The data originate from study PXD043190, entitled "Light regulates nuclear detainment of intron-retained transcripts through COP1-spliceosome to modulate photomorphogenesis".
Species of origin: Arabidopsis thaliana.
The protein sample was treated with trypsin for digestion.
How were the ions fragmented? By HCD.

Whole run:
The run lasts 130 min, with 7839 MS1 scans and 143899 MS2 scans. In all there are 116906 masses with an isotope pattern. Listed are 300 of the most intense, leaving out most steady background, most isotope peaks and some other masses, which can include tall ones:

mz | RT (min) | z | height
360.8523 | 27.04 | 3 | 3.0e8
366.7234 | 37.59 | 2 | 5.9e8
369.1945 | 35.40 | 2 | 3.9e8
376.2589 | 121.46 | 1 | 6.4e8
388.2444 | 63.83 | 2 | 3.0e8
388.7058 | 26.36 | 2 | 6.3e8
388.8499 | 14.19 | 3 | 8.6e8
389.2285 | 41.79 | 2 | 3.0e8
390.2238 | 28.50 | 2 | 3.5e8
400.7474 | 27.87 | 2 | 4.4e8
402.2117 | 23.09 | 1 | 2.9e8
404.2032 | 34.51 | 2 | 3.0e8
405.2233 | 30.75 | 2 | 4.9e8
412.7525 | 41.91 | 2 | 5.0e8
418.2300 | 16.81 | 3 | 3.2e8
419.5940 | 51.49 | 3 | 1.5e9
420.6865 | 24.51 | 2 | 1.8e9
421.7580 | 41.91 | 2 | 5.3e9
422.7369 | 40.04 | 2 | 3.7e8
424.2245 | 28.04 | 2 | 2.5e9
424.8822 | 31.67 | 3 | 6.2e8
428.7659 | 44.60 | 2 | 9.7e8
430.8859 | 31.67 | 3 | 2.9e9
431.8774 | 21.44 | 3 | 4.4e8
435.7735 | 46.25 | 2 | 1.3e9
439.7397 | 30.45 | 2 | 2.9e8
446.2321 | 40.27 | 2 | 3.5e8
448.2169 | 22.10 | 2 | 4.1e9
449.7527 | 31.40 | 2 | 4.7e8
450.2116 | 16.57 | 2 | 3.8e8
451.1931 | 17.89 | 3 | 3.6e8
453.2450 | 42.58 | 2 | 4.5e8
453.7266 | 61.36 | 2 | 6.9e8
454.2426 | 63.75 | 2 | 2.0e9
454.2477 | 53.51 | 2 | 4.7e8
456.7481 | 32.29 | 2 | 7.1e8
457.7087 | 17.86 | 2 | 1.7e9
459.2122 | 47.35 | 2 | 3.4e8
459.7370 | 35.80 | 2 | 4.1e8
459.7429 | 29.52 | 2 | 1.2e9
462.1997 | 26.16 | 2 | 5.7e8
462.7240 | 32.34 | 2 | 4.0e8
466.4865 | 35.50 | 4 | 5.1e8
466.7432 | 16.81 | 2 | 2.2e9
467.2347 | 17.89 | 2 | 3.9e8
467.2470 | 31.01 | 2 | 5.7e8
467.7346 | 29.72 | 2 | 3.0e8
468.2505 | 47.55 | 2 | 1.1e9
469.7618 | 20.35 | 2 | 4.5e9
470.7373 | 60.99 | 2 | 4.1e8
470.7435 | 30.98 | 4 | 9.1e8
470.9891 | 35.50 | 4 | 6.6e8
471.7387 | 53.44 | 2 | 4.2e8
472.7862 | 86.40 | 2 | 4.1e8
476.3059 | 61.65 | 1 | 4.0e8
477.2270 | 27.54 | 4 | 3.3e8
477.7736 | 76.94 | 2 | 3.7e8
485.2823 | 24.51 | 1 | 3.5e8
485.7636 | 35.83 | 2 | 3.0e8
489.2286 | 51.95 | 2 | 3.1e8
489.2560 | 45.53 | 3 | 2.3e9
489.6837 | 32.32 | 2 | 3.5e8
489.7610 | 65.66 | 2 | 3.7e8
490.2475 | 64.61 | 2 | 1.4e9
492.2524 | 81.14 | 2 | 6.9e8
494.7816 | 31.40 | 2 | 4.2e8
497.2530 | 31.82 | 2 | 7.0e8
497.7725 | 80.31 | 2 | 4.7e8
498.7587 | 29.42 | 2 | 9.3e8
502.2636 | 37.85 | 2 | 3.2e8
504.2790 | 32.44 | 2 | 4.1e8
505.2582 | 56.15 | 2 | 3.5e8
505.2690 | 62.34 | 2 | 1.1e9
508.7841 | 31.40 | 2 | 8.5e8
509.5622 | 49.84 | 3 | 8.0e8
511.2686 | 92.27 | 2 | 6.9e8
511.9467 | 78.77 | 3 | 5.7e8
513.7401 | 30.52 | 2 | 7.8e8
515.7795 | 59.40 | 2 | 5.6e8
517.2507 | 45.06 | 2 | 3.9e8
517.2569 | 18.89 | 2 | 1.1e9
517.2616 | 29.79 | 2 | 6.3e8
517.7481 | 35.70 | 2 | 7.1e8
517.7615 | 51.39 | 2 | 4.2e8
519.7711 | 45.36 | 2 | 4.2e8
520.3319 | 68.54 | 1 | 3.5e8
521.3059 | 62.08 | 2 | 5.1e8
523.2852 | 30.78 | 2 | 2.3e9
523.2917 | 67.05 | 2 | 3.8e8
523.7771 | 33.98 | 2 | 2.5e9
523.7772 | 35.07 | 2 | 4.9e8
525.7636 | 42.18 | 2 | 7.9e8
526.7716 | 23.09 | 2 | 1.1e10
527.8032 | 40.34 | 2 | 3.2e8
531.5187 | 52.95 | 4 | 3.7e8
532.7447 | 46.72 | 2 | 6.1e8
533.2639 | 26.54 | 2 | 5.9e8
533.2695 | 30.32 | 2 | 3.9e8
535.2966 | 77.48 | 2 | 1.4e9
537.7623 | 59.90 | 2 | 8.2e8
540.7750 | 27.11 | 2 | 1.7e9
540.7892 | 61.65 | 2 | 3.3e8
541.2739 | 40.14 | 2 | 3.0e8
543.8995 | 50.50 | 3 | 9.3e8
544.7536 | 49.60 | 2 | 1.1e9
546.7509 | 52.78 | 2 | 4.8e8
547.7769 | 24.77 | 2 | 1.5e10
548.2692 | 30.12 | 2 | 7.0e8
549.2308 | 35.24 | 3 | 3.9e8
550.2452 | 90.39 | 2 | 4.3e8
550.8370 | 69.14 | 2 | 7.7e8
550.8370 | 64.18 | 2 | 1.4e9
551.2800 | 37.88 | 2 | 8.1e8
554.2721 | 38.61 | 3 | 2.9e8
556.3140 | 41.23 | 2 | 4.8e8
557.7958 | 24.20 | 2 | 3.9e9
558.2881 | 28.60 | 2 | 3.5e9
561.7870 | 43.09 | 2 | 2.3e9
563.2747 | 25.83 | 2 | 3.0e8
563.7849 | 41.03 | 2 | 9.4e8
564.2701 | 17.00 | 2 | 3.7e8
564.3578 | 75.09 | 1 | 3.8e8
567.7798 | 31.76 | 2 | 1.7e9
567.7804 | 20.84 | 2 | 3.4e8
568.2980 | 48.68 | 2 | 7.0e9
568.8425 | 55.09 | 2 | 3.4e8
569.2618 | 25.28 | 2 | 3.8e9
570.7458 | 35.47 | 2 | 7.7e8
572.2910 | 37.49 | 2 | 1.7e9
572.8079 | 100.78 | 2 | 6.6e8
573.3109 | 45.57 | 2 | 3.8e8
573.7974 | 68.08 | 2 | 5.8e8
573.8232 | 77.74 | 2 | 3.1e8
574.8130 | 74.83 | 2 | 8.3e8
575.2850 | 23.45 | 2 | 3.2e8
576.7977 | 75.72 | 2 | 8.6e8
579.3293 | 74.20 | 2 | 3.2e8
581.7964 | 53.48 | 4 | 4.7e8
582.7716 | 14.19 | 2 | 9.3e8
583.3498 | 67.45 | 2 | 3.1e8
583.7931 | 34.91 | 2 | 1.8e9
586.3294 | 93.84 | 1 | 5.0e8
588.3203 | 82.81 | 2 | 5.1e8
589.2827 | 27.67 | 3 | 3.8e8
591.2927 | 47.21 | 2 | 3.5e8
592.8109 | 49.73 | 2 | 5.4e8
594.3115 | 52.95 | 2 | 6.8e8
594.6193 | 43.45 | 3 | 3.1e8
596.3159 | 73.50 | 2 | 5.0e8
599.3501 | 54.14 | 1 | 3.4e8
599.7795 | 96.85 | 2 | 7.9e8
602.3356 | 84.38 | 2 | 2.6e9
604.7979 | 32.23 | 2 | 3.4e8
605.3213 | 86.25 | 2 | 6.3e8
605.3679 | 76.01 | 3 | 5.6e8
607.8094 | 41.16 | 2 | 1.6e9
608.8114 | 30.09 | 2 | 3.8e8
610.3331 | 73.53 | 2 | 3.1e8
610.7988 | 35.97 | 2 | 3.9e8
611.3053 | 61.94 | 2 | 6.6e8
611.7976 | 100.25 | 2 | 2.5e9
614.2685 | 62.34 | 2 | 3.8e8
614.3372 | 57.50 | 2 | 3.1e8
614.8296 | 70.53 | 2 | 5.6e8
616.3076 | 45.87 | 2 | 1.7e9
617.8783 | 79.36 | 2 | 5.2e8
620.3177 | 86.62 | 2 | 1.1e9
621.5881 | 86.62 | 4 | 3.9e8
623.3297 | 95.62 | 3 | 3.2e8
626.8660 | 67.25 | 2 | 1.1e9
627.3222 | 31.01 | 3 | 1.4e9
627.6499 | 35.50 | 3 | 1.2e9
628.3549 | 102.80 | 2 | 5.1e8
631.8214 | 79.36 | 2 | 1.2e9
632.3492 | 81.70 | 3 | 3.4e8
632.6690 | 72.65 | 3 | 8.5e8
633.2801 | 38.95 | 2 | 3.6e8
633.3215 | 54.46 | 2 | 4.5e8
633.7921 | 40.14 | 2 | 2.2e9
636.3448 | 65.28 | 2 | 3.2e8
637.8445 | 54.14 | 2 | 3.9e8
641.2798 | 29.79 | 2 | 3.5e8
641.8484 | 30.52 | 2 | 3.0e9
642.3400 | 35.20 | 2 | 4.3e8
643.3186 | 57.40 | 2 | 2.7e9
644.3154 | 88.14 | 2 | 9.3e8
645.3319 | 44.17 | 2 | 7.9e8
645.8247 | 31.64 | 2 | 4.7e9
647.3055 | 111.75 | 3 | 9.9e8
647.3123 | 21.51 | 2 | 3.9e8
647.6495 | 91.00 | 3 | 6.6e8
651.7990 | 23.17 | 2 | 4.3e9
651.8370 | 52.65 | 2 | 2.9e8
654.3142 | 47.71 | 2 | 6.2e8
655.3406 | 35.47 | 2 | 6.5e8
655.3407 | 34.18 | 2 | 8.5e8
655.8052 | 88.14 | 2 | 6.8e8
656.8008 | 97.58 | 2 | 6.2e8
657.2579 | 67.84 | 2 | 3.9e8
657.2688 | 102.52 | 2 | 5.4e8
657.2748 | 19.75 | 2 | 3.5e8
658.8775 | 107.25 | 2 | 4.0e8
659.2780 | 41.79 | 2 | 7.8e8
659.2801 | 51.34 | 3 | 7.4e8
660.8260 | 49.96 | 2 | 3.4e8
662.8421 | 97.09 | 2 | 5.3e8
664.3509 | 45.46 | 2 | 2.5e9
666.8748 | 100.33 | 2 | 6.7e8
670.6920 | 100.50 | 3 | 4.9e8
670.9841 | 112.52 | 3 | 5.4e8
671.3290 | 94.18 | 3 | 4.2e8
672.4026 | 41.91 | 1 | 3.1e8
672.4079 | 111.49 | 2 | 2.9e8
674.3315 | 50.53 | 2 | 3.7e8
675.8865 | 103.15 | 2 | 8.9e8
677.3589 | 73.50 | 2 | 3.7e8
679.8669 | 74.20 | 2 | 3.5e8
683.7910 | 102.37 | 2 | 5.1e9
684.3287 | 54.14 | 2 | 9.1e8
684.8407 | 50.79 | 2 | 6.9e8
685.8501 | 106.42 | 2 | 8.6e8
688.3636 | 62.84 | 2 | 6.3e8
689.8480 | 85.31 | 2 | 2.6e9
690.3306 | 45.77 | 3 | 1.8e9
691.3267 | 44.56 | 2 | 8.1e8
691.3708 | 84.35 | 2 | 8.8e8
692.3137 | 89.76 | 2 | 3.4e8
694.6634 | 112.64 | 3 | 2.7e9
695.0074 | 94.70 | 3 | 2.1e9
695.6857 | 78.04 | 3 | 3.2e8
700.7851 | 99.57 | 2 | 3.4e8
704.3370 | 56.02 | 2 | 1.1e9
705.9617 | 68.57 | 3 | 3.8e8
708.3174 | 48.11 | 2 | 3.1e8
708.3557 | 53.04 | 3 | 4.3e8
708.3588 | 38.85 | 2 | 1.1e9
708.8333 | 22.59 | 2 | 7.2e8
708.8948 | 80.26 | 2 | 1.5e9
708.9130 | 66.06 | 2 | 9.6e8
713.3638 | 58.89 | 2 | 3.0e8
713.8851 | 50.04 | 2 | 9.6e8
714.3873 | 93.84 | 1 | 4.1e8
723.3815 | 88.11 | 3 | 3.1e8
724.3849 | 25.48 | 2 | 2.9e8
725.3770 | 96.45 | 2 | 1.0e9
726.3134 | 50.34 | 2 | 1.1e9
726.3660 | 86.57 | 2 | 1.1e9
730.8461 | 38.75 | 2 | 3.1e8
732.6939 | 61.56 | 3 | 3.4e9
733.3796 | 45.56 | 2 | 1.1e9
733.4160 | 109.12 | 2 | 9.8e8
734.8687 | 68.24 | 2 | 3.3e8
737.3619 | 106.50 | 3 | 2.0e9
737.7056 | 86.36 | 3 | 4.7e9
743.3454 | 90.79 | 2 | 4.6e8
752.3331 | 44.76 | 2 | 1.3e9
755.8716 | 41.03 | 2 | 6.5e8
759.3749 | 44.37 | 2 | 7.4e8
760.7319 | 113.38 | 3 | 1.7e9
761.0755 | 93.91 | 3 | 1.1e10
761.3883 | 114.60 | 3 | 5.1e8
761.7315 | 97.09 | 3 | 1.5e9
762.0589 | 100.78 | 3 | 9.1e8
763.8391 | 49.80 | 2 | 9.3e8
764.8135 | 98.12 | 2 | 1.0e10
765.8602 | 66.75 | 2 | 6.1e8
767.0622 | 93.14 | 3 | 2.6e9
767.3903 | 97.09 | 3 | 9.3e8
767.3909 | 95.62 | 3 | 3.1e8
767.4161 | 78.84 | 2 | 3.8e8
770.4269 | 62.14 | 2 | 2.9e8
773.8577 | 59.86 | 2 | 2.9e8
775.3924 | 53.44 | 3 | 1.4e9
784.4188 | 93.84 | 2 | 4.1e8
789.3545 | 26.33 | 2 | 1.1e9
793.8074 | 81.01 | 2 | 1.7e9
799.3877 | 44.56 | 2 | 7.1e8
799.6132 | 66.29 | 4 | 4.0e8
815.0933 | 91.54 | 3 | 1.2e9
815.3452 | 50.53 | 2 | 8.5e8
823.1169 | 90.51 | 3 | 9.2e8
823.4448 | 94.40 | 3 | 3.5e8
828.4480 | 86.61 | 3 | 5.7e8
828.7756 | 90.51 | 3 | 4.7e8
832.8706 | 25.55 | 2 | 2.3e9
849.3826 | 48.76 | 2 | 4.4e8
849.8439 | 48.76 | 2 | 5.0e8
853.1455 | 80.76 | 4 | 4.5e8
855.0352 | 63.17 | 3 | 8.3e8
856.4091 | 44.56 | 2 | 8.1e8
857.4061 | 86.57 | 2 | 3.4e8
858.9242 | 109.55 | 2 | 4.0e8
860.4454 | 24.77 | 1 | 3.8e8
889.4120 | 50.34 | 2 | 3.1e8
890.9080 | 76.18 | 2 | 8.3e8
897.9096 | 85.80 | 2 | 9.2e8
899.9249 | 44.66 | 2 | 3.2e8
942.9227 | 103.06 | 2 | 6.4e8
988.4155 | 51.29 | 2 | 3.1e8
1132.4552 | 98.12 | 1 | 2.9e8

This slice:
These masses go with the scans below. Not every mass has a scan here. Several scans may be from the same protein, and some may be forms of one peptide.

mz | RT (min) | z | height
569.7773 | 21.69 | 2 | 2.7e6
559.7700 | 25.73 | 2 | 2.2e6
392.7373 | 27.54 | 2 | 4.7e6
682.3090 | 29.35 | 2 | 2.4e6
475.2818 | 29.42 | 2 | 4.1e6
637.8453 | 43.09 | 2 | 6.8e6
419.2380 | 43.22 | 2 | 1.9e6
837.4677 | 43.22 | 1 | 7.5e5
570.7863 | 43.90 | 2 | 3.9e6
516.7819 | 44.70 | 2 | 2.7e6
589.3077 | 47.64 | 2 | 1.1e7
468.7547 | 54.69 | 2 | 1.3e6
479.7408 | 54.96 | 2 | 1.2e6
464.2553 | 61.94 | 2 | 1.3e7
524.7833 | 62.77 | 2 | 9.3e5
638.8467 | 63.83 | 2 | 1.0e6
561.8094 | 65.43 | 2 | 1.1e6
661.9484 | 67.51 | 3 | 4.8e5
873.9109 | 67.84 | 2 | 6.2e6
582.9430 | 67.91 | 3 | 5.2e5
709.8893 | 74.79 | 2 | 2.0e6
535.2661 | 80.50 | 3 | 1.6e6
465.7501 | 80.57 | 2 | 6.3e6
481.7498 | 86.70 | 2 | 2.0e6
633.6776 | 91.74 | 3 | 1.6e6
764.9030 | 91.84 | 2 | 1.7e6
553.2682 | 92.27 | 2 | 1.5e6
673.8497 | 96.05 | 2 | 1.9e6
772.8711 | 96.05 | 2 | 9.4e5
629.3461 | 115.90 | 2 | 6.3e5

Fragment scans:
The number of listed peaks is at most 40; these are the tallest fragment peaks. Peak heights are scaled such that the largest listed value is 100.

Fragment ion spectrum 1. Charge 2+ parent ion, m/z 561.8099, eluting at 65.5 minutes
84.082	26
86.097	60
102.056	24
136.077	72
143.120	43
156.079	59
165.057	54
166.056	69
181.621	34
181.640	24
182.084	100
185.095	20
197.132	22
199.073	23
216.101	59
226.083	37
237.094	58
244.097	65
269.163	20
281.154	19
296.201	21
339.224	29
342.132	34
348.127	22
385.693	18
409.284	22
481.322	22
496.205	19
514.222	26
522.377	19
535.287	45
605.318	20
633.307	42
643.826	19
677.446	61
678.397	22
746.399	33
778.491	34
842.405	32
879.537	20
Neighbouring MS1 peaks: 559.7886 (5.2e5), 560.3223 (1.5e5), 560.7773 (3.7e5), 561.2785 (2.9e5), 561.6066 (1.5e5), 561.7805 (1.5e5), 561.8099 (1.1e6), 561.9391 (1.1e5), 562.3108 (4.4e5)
Potential peptides:
1) NETTPVVLLH (confidence 0.99)
Annotation:
86.097 → Imm-L/I
102.056 → Imm-E
156.079 → y1
216.101 → a2
226.083 → b2-H2O
244.097 → b2
269.163 → y2
296.201 → int(PVV)
339.224 → y6(2+)
409.284 → int(PVVL)
481.322 → y4
677.446 → y6
778.491 → y7
879.537 → y8

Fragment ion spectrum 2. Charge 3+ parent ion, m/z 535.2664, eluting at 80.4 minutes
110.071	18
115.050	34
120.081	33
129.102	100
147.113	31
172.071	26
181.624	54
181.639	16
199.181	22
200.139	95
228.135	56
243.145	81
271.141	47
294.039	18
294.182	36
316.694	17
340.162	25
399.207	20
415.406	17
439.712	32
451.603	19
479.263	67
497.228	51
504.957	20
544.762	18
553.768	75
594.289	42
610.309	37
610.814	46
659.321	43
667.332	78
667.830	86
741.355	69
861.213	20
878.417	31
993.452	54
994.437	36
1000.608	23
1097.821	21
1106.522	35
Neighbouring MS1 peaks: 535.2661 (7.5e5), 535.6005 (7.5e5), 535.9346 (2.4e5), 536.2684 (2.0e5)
Potential peptides: none found

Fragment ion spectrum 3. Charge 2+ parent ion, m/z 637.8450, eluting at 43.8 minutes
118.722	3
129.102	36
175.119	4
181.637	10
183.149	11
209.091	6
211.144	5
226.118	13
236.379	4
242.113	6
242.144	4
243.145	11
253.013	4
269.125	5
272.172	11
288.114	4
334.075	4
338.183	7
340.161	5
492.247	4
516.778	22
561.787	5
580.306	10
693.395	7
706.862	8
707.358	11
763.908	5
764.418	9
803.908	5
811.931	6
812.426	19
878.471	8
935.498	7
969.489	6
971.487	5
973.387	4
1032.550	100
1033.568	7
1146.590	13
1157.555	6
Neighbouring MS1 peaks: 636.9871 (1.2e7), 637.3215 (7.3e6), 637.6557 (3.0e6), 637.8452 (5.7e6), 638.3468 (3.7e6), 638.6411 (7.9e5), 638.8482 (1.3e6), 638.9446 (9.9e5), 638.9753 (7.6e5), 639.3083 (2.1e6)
Potential peptides:
1) KNPGNALLEYR (confidence 0.99)
Annotation:
175.119 → y1
226.118 → b2-NH3
243.145 → b2
269.125 → int(NPG)
338.183 → y2
340.161 → int(PGNA)
516.778 → y9(2+)
580.306 → y4
693.395 → y5
878.471 → y7
935.498 → y8
1032.550 → y9
1146.590 → y10

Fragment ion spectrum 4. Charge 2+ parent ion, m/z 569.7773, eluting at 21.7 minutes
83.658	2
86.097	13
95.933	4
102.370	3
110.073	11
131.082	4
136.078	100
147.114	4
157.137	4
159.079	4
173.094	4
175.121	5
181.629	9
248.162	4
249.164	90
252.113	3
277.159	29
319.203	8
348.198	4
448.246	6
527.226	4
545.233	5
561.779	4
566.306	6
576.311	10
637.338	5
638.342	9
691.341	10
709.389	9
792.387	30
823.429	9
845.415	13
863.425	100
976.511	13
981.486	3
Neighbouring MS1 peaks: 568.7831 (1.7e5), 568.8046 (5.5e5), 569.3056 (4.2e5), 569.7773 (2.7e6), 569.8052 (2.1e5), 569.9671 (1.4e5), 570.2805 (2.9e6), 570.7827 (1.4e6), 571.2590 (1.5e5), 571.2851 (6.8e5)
Potential peptides: no peptide assigned

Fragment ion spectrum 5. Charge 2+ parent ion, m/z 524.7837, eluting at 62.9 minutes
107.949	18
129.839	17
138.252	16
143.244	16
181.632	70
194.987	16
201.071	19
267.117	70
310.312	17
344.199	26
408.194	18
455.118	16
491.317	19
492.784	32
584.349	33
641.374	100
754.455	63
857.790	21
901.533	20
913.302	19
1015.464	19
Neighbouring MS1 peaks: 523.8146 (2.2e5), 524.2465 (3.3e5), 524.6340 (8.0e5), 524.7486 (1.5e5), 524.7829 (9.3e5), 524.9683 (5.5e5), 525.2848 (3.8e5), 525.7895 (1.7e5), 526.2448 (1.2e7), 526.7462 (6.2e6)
Potential peptides:
1) M(ox)FLGPVNVR (confidence 0.99)
Annotation:
267.117 → a2
344.199 → b3-CH4SO
408.194 → b3
492.784 → prec-CH4SO(2+)
584.349 → y5
641.374 → y6
754.455 → y7
901.533 → y8

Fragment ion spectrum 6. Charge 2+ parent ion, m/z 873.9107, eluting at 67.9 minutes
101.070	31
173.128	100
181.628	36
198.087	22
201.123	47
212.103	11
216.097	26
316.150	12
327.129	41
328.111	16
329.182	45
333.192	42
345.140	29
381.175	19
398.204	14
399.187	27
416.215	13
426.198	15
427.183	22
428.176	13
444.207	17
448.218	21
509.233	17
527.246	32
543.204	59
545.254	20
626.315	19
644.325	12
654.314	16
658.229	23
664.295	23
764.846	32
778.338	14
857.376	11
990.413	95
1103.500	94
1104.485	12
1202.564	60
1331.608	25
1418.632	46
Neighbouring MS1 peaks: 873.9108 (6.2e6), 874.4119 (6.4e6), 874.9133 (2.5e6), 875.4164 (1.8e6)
Potential peptides:
1) TVQSEVIDPNSEDWK (confidence 0.99)
Annotation:
101.070 → Imm-Q
173.128 → a2
198.087 → int(QS-H2O)
201.123 → b2
212.103 → int(PN)
216.097 → int(QS)
316.150 → int(SEV)
327.129 → int(DPN)
329.182 → b3
333.192 → y2
345.140 → int(QSE)
398.204 → b4-H2O
399.187 → b4-NH3
416.215 → b4
428.176 → int(PNSE)
444.207 → int(VQSE)
448.218 → y3
527.246 → b5-H2O
543.204 → int(PNSED)
545.254 → b5
626.315 → b6-H2O
644.325 → b6
664.295 → y5
764.846 → y13-H2O(2+)
778.338 → y6
857.376 → y7-H2O
990.413 → y8
1103.500 → y9
1202.564 → y10
1331.608 → y11
1418.632 → y12

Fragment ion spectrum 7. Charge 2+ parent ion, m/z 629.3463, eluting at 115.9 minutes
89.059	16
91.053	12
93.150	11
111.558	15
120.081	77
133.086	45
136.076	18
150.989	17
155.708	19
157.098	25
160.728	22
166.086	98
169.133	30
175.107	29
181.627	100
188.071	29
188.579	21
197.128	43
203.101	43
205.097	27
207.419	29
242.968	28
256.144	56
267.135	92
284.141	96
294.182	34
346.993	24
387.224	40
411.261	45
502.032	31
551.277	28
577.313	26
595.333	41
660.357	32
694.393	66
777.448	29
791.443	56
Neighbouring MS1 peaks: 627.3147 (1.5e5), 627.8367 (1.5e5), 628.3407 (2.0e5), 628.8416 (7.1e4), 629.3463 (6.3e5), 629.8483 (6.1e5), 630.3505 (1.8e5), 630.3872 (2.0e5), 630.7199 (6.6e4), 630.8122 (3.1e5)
Potential peptides: no confident match

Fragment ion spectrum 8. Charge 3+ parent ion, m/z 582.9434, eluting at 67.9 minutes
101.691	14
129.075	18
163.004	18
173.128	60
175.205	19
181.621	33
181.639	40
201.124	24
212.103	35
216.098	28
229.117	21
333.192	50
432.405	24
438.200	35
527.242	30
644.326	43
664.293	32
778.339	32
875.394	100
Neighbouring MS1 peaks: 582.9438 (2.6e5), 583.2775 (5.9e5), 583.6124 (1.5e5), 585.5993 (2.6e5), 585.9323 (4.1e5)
Same neutral mass as scan 6, in a different charge state and at about the same time. The peaks in common include scan 6's b2, b6, y2, y5 and y6.
Potential peptides:
1) TVQSEVIDPNSEDWK (confidence 0.90)
Annotation:
173.128 → a2
201.124 → b2
212.103 → int(PN)
216.098 → y3-NH3(2+)
229.117 → int(EV)
333.192 → y2
438.200 → y7(2+)
644.326 → b6
664.293 → y5
778.339 → y6
875.394 → y7

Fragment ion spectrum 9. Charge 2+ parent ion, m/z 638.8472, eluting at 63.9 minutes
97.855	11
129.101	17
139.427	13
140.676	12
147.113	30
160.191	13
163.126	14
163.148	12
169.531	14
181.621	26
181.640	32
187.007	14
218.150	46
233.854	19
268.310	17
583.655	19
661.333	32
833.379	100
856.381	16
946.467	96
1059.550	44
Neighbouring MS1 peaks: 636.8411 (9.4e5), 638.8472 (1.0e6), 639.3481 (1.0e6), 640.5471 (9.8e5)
Potential peptides: no reliable match

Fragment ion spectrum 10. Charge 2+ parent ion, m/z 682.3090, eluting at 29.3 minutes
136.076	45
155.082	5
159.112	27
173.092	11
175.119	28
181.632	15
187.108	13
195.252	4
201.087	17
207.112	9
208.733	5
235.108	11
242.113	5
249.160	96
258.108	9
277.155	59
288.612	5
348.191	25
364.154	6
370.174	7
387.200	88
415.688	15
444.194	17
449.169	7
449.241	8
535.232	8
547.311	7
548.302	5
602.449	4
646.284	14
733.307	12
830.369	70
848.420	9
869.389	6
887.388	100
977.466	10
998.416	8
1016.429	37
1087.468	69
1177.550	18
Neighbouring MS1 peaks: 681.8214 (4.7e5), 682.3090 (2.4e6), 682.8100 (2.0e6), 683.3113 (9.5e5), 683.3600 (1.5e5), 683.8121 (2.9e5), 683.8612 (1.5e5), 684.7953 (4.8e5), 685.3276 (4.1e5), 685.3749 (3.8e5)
Potential peptides:
1) LYAEGPSGSDPDR (confidence 0.99)
Annotation:
136.076 → Imm-Y
155.082 → int(GP)
173.092 → int(AE-CO)
175.119 → y1
201.087 → int(AE)
207.112 → int(YA-CO)
235.108 → int(YA)
242.113 → int(GPS)
249.160 → a2
258.108 → int(AEG)
277.155 → b2
348.191 → b3
364.154 → int(YAE)
370.174 → y3-NH3
387.200 → y3
415.688 → y8(2+)
444.194 → y9(2+)
535.232 → y11-H2O(2+)
646.284 → y6
733.307 → y7
830.369 → y8
869.389 → y9-H2O
887.388 → y9
998.416 → y10-H2O
1016.429 → y10
1087.468 → y11

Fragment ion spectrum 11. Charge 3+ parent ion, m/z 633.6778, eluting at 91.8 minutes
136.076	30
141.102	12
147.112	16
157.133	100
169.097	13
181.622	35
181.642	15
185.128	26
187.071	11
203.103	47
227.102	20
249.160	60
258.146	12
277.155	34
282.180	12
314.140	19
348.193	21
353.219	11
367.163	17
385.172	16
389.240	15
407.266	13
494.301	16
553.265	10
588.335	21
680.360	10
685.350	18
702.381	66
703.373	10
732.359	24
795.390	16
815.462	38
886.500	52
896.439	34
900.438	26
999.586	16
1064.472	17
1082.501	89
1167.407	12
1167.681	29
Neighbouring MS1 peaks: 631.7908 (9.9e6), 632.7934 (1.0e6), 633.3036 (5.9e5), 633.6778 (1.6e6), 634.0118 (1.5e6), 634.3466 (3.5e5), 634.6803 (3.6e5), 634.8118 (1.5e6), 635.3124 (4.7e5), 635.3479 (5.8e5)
Potential peptides:
1) LYAPESAPALALNAQIEK (confidence 0.99)
Annotation:
136.076 → Imm-Y
141.102 → int(AP-CO)
147.112 → y1
157.133 → int(AL-CO)
169.097 → int(AP)
185.128 → int(AL)
227.102 → int(PE)
249.160 → a2
258.146 → y2-H2O
277.155 → b2
282.180 → int(PAL)
348.193 → b3
353.219 → int(APAL)
385.172 → int(APES)
389.240 → y3
553.265 → int(PESAPA)
588.335 → y5
685.350 → y6-NH3
702.381 → y6
732.359 → b7
815.462 → y7
886.500 → y8
900.438 → b9
999.586 → y9
1167.681 → y11

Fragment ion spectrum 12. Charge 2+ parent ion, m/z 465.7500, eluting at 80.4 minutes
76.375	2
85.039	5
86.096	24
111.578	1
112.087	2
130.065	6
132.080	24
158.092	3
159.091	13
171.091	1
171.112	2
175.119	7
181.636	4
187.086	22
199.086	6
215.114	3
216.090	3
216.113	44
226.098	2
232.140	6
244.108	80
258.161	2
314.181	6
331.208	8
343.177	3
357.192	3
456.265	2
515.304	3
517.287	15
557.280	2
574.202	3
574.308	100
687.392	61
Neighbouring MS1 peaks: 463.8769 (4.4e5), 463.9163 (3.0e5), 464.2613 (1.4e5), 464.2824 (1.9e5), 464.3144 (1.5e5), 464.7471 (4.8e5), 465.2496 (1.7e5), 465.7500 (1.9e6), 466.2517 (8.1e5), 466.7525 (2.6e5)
Potential peptides:
1) GWIGWVGR (confidence 0.99)
Annotation:
86.096 → Imm-L/I
112.087 → Imm-R-NH3
158.092 → y1-NH3
159.091 → Imm-W
171.112 → int(IG)
175.119 → y1
215.114 → y2-NH3
216.113 → a2
226.098 → b2-H2O
232.140 → y2
244.108 → b2
314.181 → y3-NH3
331.208 → y3
343.177 → int(GWV)
357.192 → b3
517.287 → y4
557.280 → y5-NH3
574.308 → y5
687.392 → y6

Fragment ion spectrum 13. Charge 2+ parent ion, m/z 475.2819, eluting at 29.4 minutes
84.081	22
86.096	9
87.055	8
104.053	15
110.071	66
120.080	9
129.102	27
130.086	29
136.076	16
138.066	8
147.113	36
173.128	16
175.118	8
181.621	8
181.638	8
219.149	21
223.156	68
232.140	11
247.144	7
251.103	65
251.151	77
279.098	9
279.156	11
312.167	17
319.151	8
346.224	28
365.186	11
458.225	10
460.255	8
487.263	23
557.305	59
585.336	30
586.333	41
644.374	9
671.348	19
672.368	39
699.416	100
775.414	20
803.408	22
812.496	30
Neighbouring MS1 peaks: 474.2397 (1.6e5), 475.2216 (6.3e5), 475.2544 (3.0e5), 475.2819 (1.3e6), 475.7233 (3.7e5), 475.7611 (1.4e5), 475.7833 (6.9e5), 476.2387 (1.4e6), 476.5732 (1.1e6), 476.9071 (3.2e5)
Potential peptides:
1) HLLVGTPGR (confidence 0.99)
Annotation:
86.096 → Imm-L/I
110.071 → Imm-H
175.118 → y1
223.156 → a2
232.140 → y2
251.151 → b2
312.167 → y3-NH3
346.224 → b3-H2O
487.263 → y5
586.333 → y6
699.416 → y7
812.496 → y8

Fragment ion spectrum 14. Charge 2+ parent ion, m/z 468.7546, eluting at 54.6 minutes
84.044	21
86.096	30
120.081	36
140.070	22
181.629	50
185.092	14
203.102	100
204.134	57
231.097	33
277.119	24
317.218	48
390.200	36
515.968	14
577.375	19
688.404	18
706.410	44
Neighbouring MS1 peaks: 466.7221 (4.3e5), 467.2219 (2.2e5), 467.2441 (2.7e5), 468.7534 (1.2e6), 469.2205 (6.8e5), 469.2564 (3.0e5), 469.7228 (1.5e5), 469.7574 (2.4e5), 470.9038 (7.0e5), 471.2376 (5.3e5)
Potential peptides:
1) TEEFLIGK (confidence 0.98)
Annotation:
84.044 → Imm-E-H2O
86.096 → Imm-L/I
120.081 → Imm-F
203.102 → a2
204.134 → y2
231.097 → b2
277.119 → int(EF)
317.218 → y3
390.200 → int(EFL)
577.375 → y5
688.404 → y6-H2O
706.410 → y6

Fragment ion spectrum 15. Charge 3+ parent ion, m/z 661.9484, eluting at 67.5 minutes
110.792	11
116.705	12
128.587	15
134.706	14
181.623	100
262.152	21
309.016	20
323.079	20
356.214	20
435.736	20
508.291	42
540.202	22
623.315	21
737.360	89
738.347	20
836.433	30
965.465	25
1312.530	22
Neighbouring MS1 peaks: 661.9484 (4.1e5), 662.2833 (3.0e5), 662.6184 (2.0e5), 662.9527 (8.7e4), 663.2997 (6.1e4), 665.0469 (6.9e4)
Potential peptides:
1) QDGQAGMSDEEVNDFVSR (confidence 0.90)
Annotation:
262.152 → y2
508.291 → y4
540.202 → b6-NH3
623.315 → y5
737.360 → y6
836.433 → y7
965.465 → y8

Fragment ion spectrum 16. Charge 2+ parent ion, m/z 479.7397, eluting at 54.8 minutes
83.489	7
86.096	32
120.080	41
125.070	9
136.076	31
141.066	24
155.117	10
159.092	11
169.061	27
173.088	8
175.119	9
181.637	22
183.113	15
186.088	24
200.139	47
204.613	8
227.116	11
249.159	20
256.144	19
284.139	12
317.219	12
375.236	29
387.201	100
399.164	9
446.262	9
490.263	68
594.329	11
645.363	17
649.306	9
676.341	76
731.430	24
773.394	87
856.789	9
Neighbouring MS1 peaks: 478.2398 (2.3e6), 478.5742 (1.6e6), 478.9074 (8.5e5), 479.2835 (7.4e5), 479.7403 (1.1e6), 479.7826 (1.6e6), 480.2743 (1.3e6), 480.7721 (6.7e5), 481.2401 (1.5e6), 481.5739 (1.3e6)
Potential peptides:
1) ANPWDLSR (confidence 0.99)
Annotation:
86.096 → Imm-L/I
159.092 → Imm-W
169.061 → b2-NH3
175.119 → y1
186.088 → b2
256.144 → int(PW-CO)
284.139 → int(PW)
375.236 → y3
387.201 → y6(2+)
399.164 → int(PWD)
490.263 → y4
676.341 → y5
773.394 → y6

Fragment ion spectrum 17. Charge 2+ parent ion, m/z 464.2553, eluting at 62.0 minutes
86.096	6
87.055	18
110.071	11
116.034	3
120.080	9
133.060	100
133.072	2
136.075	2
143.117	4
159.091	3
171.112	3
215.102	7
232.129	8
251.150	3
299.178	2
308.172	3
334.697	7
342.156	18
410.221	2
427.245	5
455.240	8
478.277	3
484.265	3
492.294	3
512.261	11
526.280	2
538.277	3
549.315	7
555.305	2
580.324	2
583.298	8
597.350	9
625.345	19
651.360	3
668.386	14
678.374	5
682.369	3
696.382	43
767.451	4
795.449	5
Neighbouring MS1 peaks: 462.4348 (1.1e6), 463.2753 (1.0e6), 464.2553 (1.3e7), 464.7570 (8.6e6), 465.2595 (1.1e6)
Potential peptides:
1) FGHLGLAVN (confidence 0.99)
Annotation:
86.096 → Imm-L/I
87.055 → Imm-N
110.071 → Imm-H
116.034 → y1-NH3
120.080 → Imm-F
133.060 → y1
143.117 → int(LG-CO)
171.112 → int(LG)
215.102 → y2-NH3
232.129 → y2
251.150 → int(HL)
308.172 → int(GHL)
342.156 → b3
427.245 → a4
455.240 → b4
484.265 → a5
512.261 → b5
597.350 → a6
625.345 → b6
668.386 → a7
678.374 → b7-H2O
696.382 → b7
767.451 → a8
795.449 → b8

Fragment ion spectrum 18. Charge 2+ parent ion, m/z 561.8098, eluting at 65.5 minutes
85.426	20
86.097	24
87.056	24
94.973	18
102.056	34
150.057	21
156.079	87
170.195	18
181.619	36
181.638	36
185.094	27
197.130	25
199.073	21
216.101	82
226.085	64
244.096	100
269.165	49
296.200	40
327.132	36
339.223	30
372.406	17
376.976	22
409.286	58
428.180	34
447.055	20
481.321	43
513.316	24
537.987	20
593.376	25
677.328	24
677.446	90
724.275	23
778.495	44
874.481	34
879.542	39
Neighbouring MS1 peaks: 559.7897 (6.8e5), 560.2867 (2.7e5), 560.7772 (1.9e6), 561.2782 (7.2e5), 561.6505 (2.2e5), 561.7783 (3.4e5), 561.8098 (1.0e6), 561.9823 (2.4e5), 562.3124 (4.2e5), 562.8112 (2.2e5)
The same precursor as scan 1 and at about the same time. Recurring here: that scan's b2, y1, y2, y4, y6, y6(2+), y7 and y8.
Potential peptides:
1) NETTPVVLLH (confidence 0.99)
Annotation:
86.097 → Imm-L/I
87.056 → a1
102.056 → Imm-E
156.079 → y1
197.130 → int(PV)
216.101 → a2
226.085 → b2-H2O
244.096 → b2
269.165 → y2
296.200 → int(PVV)
327.132 → b3-H2O
339.223 → y6(2+)
409.286 → int(PVVL)
428.180 → b4-H2O
481.321 → y4
677.446 → y6
778.495 → y7
879.542 → y8

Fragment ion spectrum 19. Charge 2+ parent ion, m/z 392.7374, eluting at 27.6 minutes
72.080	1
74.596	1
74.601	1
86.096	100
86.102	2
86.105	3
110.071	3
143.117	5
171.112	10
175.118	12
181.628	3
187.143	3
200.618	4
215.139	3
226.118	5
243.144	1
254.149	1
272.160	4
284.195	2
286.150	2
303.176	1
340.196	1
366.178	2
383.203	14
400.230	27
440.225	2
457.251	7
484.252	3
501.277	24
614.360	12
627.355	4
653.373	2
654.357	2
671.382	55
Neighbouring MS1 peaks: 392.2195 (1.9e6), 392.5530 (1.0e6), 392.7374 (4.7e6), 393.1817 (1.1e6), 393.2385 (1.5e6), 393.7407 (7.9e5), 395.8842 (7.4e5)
Potential peptides:
1) IGITPQR (confidence 0.99)
Annotation:
86.096 → Imm-L/I
143.117 → a2
171.112 → b2
175.118 → y1
187.143 → int(IT-CO)
215.139 → int(IT)
226.118 → int(PQ)
254.149 → int(GIT-H2O)
272.160 → int(GIT)
284.195 → b3
286.150 → y2-NH3
303.176 → y2
383.203 → y3-NH3
400.230 → y3
484.252 → y4-NH3
501.277 → y4
614.360 → y5
653.373 → y6-H2O
654.357 → y6-NH3
671.382 → y6

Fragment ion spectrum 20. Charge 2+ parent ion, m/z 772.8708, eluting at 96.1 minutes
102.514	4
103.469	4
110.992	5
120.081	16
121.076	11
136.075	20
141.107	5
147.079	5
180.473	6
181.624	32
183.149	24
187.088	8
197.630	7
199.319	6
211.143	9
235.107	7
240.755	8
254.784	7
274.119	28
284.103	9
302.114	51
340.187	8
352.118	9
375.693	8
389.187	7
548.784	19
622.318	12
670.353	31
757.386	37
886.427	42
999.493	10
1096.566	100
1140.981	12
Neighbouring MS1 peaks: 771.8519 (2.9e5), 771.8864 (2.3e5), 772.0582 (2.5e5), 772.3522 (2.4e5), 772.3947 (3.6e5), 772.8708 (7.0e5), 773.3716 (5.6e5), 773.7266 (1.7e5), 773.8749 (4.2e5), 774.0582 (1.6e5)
Potential peptides:
1) DWFPLESPATPER (confidence 0.99)
Annotation:
120.081 → Imm-F
183.149 → int(PL-CO)
211.143 → int(PL)
274.119 → a2
284.103 → b2-H2O
302.114 → b2
340.187 → int(PLE)
548.784 → y10(2+)
622.318 → y11(2+)
670.353 → y6
757.386 → y7
886.427 → y8
1096.566 → y10

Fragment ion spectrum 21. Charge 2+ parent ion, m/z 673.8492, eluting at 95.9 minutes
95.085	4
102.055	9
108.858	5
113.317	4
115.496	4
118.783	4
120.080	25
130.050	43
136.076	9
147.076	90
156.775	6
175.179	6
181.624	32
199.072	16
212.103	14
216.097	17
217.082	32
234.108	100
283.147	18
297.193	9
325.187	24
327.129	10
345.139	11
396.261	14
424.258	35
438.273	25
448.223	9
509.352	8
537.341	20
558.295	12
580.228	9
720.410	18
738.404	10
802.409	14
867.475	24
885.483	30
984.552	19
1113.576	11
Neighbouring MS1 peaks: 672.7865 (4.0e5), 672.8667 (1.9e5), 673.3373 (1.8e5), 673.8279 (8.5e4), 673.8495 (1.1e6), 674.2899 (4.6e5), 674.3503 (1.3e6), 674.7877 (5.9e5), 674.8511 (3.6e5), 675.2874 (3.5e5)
Potential peptides:
1) VPNLIGGSFVESQ (confidence 0.99)
Annotation:
102.055 → Imm-E
120.080 → Imm-F
130.050 → y1-NH3
147.076 → y1
212.103 → int(PN)
216.097 → y2-H2O
217.082 → y2-NH3
234.108 → y2
325.187 → int(PNL)
345.139 → y3-H2O
396.261 → a4
424.258 → b4
438.273 → int(PNLI)
537.341 → b5
720.410 → b8-H2O
738.404 → b8
867.475 → b9-H2O
885.483 → b9
984.552 → b10
1113.576 → b11

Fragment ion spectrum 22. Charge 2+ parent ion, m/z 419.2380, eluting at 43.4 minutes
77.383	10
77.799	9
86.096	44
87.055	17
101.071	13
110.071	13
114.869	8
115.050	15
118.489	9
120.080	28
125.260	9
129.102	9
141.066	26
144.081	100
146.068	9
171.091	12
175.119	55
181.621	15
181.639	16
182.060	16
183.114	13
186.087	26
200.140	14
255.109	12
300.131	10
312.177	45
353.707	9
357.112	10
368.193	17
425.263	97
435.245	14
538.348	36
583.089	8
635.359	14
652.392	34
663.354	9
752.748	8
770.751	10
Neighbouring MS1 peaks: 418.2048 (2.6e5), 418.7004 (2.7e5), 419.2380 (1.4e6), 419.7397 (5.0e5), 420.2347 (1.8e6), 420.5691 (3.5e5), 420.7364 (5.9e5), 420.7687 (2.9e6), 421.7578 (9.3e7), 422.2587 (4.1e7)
Potential peptides:
1) NANLIHR (confidence 0.98)
Annotation:
86.096 → Imm-L/I
87.055 → a1
110.071 → Imm-H
175.119 → y1
186.087 → b2
300.131 → b3
312.177 → y2
353.707 → y6-NH3(2+)
425.263 → y3
538.348 → y4
635.359 → y5-NH3
652.392 → y5
663.354 → b6

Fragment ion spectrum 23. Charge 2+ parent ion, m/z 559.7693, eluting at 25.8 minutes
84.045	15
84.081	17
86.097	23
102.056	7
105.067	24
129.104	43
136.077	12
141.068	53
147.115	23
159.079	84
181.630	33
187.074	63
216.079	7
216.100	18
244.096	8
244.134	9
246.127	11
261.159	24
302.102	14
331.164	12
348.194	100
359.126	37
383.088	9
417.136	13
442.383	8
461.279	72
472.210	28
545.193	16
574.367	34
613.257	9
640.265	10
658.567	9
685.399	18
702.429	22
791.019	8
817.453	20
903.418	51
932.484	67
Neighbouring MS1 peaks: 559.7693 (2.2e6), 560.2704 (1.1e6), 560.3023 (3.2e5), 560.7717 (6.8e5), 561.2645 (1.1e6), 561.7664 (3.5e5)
Potential peptides:
1) GEDDQIISNK (confidence 0.99)
Annotation:
84.045 → Imm-E-H2O
84.081 → Imm-K-NH3
86.097 → Imm-L/I
102.056 → Imm-E
129.104 → y1-H2O
147.115 → y1
159.079 → a2
187.074 → b2
216.100 → int(DQ-CO)
244.096 → int(DQ)
244.134 → y2-NH3
261.159 → y2
302.102 → b3
331.164 → y3-NH3
348.194 → y3
359.126 → int(DDQ)
417.136 → b4
461.279 → y4
472.210 → int(DDQI)
545.193 → b5
574.367 → y5
640.265 → b6-H2O
685.399 → y6-NH3
702.429 → y6
817.453 → y7
932.484 → y8

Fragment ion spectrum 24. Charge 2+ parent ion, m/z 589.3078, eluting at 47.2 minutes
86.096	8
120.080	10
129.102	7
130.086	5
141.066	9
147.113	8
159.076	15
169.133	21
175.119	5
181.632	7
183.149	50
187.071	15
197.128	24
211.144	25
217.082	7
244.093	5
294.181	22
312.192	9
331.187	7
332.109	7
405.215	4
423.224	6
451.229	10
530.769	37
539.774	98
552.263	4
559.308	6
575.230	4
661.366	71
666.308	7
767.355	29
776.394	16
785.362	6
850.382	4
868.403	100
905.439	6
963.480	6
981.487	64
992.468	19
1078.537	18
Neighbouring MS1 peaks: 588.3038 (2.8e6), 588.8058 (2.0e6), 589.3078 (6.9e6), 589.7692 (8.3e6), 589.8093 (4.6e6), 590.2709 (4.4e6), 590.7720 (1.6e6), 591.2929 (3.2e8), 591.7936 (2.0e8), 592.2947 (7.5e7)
Potential peptides:
1) VPLTTNEEFK (confidence 0.99)
Annotation:
86.096 → Imm-L/I
120.080 → Imm-F
129.102 → y1-H2O
130.086 → y1-NH3
147.113 → y1
169.133 → a2
183.149 → int(PL-CO)
197.128 → b2
211.144 → int(PL)
244.093 → int(NE)
294.181 → y2
312.192 → int(PLT)
405.215 → y3-H2O
423.224 → y3
530.769 → y9-H2O(2+)
539.774 → y9(2+)
552.263 → y4
666.308 → y5
767.355 → y6
868.403 → y7
963.480 → y8-H2O
981.487 → y8
1078.537 → y9
Further peaks fit a co-eluting peptide: GESEDPIFER (2+, m/z 589.77): y1 175.119, b2 187.071, y3 451.229, y5 661.366, y6 776.394, y7 905.439, y8 992.468

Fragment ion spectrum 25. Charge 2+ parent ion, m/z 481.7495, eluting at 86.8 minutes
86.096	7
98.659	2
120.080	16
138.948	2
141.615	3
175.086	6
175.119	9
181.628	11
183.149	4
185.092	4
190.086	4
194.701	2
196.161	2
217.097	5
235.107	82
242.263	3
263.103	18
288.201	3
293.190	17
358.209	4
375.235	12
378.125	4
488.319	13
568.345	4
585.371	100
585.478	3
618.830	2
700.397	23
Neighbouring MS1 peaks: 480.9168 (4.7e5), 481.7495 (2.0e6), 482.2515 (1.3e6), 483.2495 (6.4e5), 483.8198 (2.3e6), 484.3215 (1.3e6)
Potential peptides:
1) DFDPLSLR (confidence 0.99)
Annotation:
86.096 → Imm-L/I
120.080 → Imm-F
175.119 → y1
235.107 → a2
263.103 → b2
288.201 → y2
293.190 → y5(2+)
358.209 → y3-NH3
375.235 → y3
378.125 → b3
488.319 → y4
568.345 → y5-NH3
585.371 → y5
700.397 → y6

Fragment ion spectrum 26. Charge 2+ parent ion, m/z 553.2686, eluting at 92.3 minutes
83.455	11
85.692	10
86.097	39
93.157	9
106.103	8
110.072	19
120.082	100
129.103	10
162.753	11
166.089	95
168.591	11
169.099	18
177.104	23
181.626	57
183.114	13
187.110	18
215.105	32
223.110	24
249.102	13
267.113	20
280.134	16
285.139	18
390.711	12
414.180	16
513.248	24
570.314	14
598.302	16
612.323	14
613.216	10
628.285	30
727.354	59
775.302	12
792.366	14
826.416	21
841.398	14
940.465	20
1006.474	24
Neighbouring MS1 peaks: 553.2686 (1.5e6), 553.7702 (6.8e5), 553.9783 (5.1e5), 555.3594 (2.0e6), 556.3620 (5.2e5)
Potential peptides:
1) VDVFHEVGGF (confidence 0.99)
Annotation:
110.072 → Imm-H
120.082 → Imm-F
166.089 → y1
187.110 → a2
215.105 → b2
223.110 → y2
249.102 → int(HE-H2O)
267.113 → int(HE)
280.134 → y3
285.139 → int(FH)
414.180 → int(FHE)
513.248 → int(VFHE)
570.314 → a5
598.302 → b5
727.354 → b6
792.366 → y7
826.416 → b7
940.465 → b9
1006.474 → y9

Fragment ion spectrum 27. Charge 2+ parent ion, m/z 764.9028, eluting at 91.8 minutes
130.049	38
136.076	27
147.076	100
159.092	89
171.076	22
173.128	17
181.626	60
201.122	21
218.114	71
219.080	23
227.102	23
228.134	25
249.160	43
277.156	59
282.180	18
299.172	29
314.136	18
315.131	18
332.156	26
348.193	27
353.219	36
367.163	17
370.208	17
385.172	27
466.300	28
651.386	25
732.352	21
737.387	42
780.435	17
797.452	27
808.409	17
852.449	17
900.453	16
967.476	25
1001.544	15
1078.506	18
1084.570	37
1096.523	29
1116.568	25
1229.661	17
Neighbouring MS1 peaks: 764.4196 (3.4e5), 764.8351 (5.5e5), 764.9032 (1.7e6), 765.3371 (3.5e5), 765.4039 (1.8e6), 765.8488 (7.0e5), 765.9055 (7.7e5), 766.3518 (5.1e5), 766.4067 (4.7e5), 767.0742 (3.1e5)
Against scan 11, this peptide measures about 370.22 Da lighter. Recurring here: that scan's b2, b3, b7 and b9. Moved by the same mass: that scan's y5 to 218.114 (y2 here), y6 to 332.156 (y3 here), y11 to 797.452 (y8 here).
Potential peptides:
1) LYAPESAPALALNAQ (confidence 0.99)
Annotation:
130.049 → y1-NH3
136.076 → Imm-Y
147.076 → y1
218.114 → y2
227.102 → int(PE)
228.134 → int(LN)
249.160 → a2
277.156 → b2
282.180 → int(PAL)
299.172 → int(ALN)
314.136 → int(PES)
315.131 → y3-NH3
332.156 → y3
348.193 → b3
353.219 → int(APAL)
370.208 → int(ALNA)
385.172 → int(APES)
466.300 → int(PALAL)
732.352 → b7
780.435 → y8-NH3
797.452 → y8
900.453 → b9
1084.570 → b11

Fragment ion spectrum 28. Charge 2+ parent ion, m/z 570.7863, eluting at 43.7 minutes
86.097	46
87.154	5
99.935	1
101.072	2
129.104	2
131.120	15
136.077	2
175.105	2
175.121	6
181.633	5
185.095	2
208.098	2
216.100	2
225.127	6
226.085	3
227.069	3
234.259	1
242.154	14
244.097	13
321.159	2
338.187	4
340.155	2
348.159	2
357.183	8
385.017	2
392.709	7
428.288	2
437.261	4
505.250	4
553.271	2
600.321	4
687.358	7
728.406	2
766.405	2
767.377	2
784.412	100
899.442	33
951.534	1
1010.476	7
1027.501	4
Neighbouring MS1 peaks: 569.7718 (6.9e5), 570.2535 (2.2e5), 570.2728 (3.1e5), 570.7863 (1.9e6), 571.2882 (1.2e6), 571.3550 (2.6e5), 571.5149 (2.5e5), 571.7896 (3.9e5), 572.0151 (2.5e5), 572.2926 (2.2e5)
Potential peptides:
1) IQDPSYVYR (confidence 0.99)
Annotation:
86.097 → Imm-L/I
101.072 → Imm-Q
136.077 → Imm-Y
175.121 → y1
185.095 → int(PS)
216.100 → int(QD-CO)
225.127 → b2-NH3
242.154 → b2
244.097 → int(QD)
321.159 → y2-NH3
338.187 → y2
340.155 → b3-NH3
348.159 → int(PSY)
357.183 → b3
392.709 → y6(2+)
437.261 → y3
505.250 → y8-H2O(2+)
600.321 → y4
687.358 → y5
766.405 → y6-H2O
784.412 → y6
899.442 → y7
1010.476 → y8-NH3
1027.501 → y8

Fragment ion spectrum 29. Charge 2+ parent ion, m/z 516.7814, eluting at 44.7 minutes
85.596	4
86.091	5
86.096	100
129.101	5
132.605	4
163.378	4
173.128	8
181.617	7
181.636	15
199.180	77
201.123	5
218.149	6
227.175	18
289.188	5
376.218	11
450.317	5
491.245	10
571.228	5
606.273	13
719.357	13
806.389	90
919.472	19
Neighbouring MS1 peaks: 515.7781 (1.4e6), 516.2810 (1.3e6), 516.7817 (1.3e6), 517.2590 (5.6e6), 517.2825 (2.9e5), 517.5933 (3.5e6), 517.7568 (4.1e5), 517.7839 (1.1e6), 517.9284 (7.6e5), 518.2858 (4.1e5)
Potential peptides:
1) ILSIDDSAAK (confidence 0.99)
Annotation:
86.096 → Imm-L/I
129.101 → y1-H2O
199.180 → a2
201.123 → y2-NH3
218.149 → y2
227.175 → b2
289.188 → y3
376.218 → y4
491.245 → y5
606.273 → y6
719.357 → y7
806.389 → y8
919.472 → y9

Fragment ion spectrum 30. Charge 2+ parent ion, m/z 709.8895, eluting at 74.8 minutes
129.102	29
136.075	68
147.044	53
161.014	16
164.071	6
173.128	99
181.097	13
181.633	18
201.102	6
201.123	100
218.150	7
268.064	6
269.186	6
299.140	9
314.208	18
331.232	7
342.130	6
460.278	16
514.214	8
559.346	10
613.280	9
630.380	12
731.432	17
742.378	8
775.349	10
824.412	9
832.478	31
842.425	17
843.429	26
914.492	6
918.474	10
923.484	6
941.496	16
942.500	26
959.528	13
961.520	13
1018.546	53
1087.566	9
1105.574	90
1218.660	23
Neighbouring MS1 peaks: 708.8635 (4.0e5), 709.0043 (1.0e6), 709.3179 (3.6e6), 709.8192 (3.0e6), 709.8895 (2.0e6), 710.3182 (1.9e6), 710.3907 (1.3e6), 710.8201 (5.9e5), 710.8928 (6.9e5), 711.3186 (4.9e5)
Potential peptides:
1) SLLSGETTAVEIAK (confidence 0.99)
Annotation:
129.102 → y1-H2O
173.128 → a2
201.123 → b2
218.150 → y2
314.208 → b3
331.232 → y3
460.278 → y4
559.346 → y5
630.380 → y6
731.432 → y7
832.478 → y8
842.425 → b9-H2O
941.496 → b10-H2O
961.520 → y9
1018.546 → y10
1087.566 → y11-H2O
1105.574 → y11
1218.660 → y12

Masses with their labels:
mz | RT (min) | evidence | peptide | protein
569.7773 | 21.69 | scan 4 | unknown | -
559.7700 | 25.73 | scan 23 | GEDDQIISNK | AB hydrolase-1 domain-containing protein (A0A654E9N9)
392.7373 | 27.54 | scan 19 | IGITPQR | GLYK
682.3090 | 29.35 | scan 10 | LYAEGPSGSDPDR | GLYK
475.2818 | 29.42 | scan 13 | HLLVGTPGR | RH8 (or a close relative)
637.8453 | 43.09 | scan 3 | KNPGNALLEYR | GLYK
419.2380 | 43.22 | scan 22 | NANLIHR | SCYL2B
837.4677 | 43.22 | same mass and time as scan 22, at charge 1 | NANLIHR | SCYL2B
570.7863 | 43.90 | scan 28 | IQDPSYVYR | GLYK
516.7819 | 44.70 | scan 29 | ILSIDDSAAK | XDH1
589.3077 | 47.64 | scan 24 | VPLTTNEEFK | ALDH6B2
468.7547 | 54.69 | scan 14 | TEEFLIGK | XDH1
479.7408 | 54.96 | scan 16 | ANPWDLSR | GATA
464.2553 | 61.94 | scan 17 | FGHLGLAVN | RH8 (or a close relative)
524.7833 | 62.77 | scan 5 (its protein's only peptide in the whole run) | M(ox)FLGPVNVR | T16O9.4 (rests on one peptide)
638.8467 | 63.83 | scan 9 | unknown | -
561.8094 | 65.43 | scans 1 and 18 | NETTPVVLLH | AB hydrolase-1 domain-containing protein (A0A654E9N9)
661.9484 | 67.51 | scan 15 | QDGQAGMSDEEVNDFVSR | GLYK
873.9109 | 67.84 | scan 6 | TVQSEVIDPNSEDWK | RH8
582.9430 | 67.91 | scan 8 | TVQSEVIDPNSEDWK | RH8
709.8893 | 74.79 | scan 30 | SLLSGETTAVEIAK | GATA
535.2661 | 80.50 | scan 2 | unknown | -
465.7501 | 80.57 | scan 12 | GWIGWVGR | PSAF
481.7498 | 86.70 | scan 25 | DFDPLSLR | LSF2
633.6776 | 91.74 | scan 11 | LYAPESAPALALNAQIEK | PSAF
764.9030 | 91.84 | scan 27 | LYAPESAPALALNAQ | PSAF
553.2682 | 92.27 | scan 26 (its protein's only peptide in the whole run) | VDVFHEVGGF | Malectin-like domain-containing protein (A0A654ED12) (rests on one peptide)
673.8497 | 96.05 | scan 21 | VPNLIGGSFVESQ | ALDH6B2
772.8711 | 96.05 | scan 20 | DWFPLESPATPER | XDH1
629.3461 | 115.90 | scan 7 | unknown | -

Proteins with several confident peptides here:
- Scans 1, 18 and 23: 2 peptides of AB hydrolase-1 domain-containing protein (AN1_LOCUS1498, A0A654E9N9). These scans cover residues 80-89 and 277-286 of its 339 residues.
- Scans 3, 10, 15, 19 and 28: 5 peptides of D-glycerate 3-kinase, chloroplastic (GLYK, Q944I4). These scans cover residues 138-144, 260-270, 380-388, 399-416 and 428-440 of its 456 residues.
- Scans 6, 8, 13 and 17: 3 peptides of DEAD-box ATP-dependent RNA helicase 8 (RH8, Q8RXK6). These scans cover residues 94-108, 251-259 and 462-470 of its 505 residues. 2 of the peptides could also come from a close relative.
- Scans 11, 12 and 27: 3 peptides of Photosystem I reaction center subunit III, chloroplastic (PSAF, Q9SHE8). These scans cover residues 98-115 and 162-169 of its 221 residues.
- Scans 14, 20 and 29: 3 peptides of Xanthine dehydrogenase 1 (XDH1, Q8GUQ8). These scans cover residues 499-506, 642-651 and 1325-1337 of its 1361 residues.
- Scans 16 and 30: 2 peptides of Glutamyl-tRNA(Gln) amidotransferase subunit A, chloroplastic/mitochondrial (GATA, Q9LI77). These scans cover residues 52-65 and 179-186 of its 537 residues.
- Scans 21 and 24: 2 peptides of Methylmalonate-semialdehyde dehydrogenase [acylating], mitochondrial (ALDH6B2, Q0WM29). These scans cover residues 114-126 and 145-154 of its 607 residues.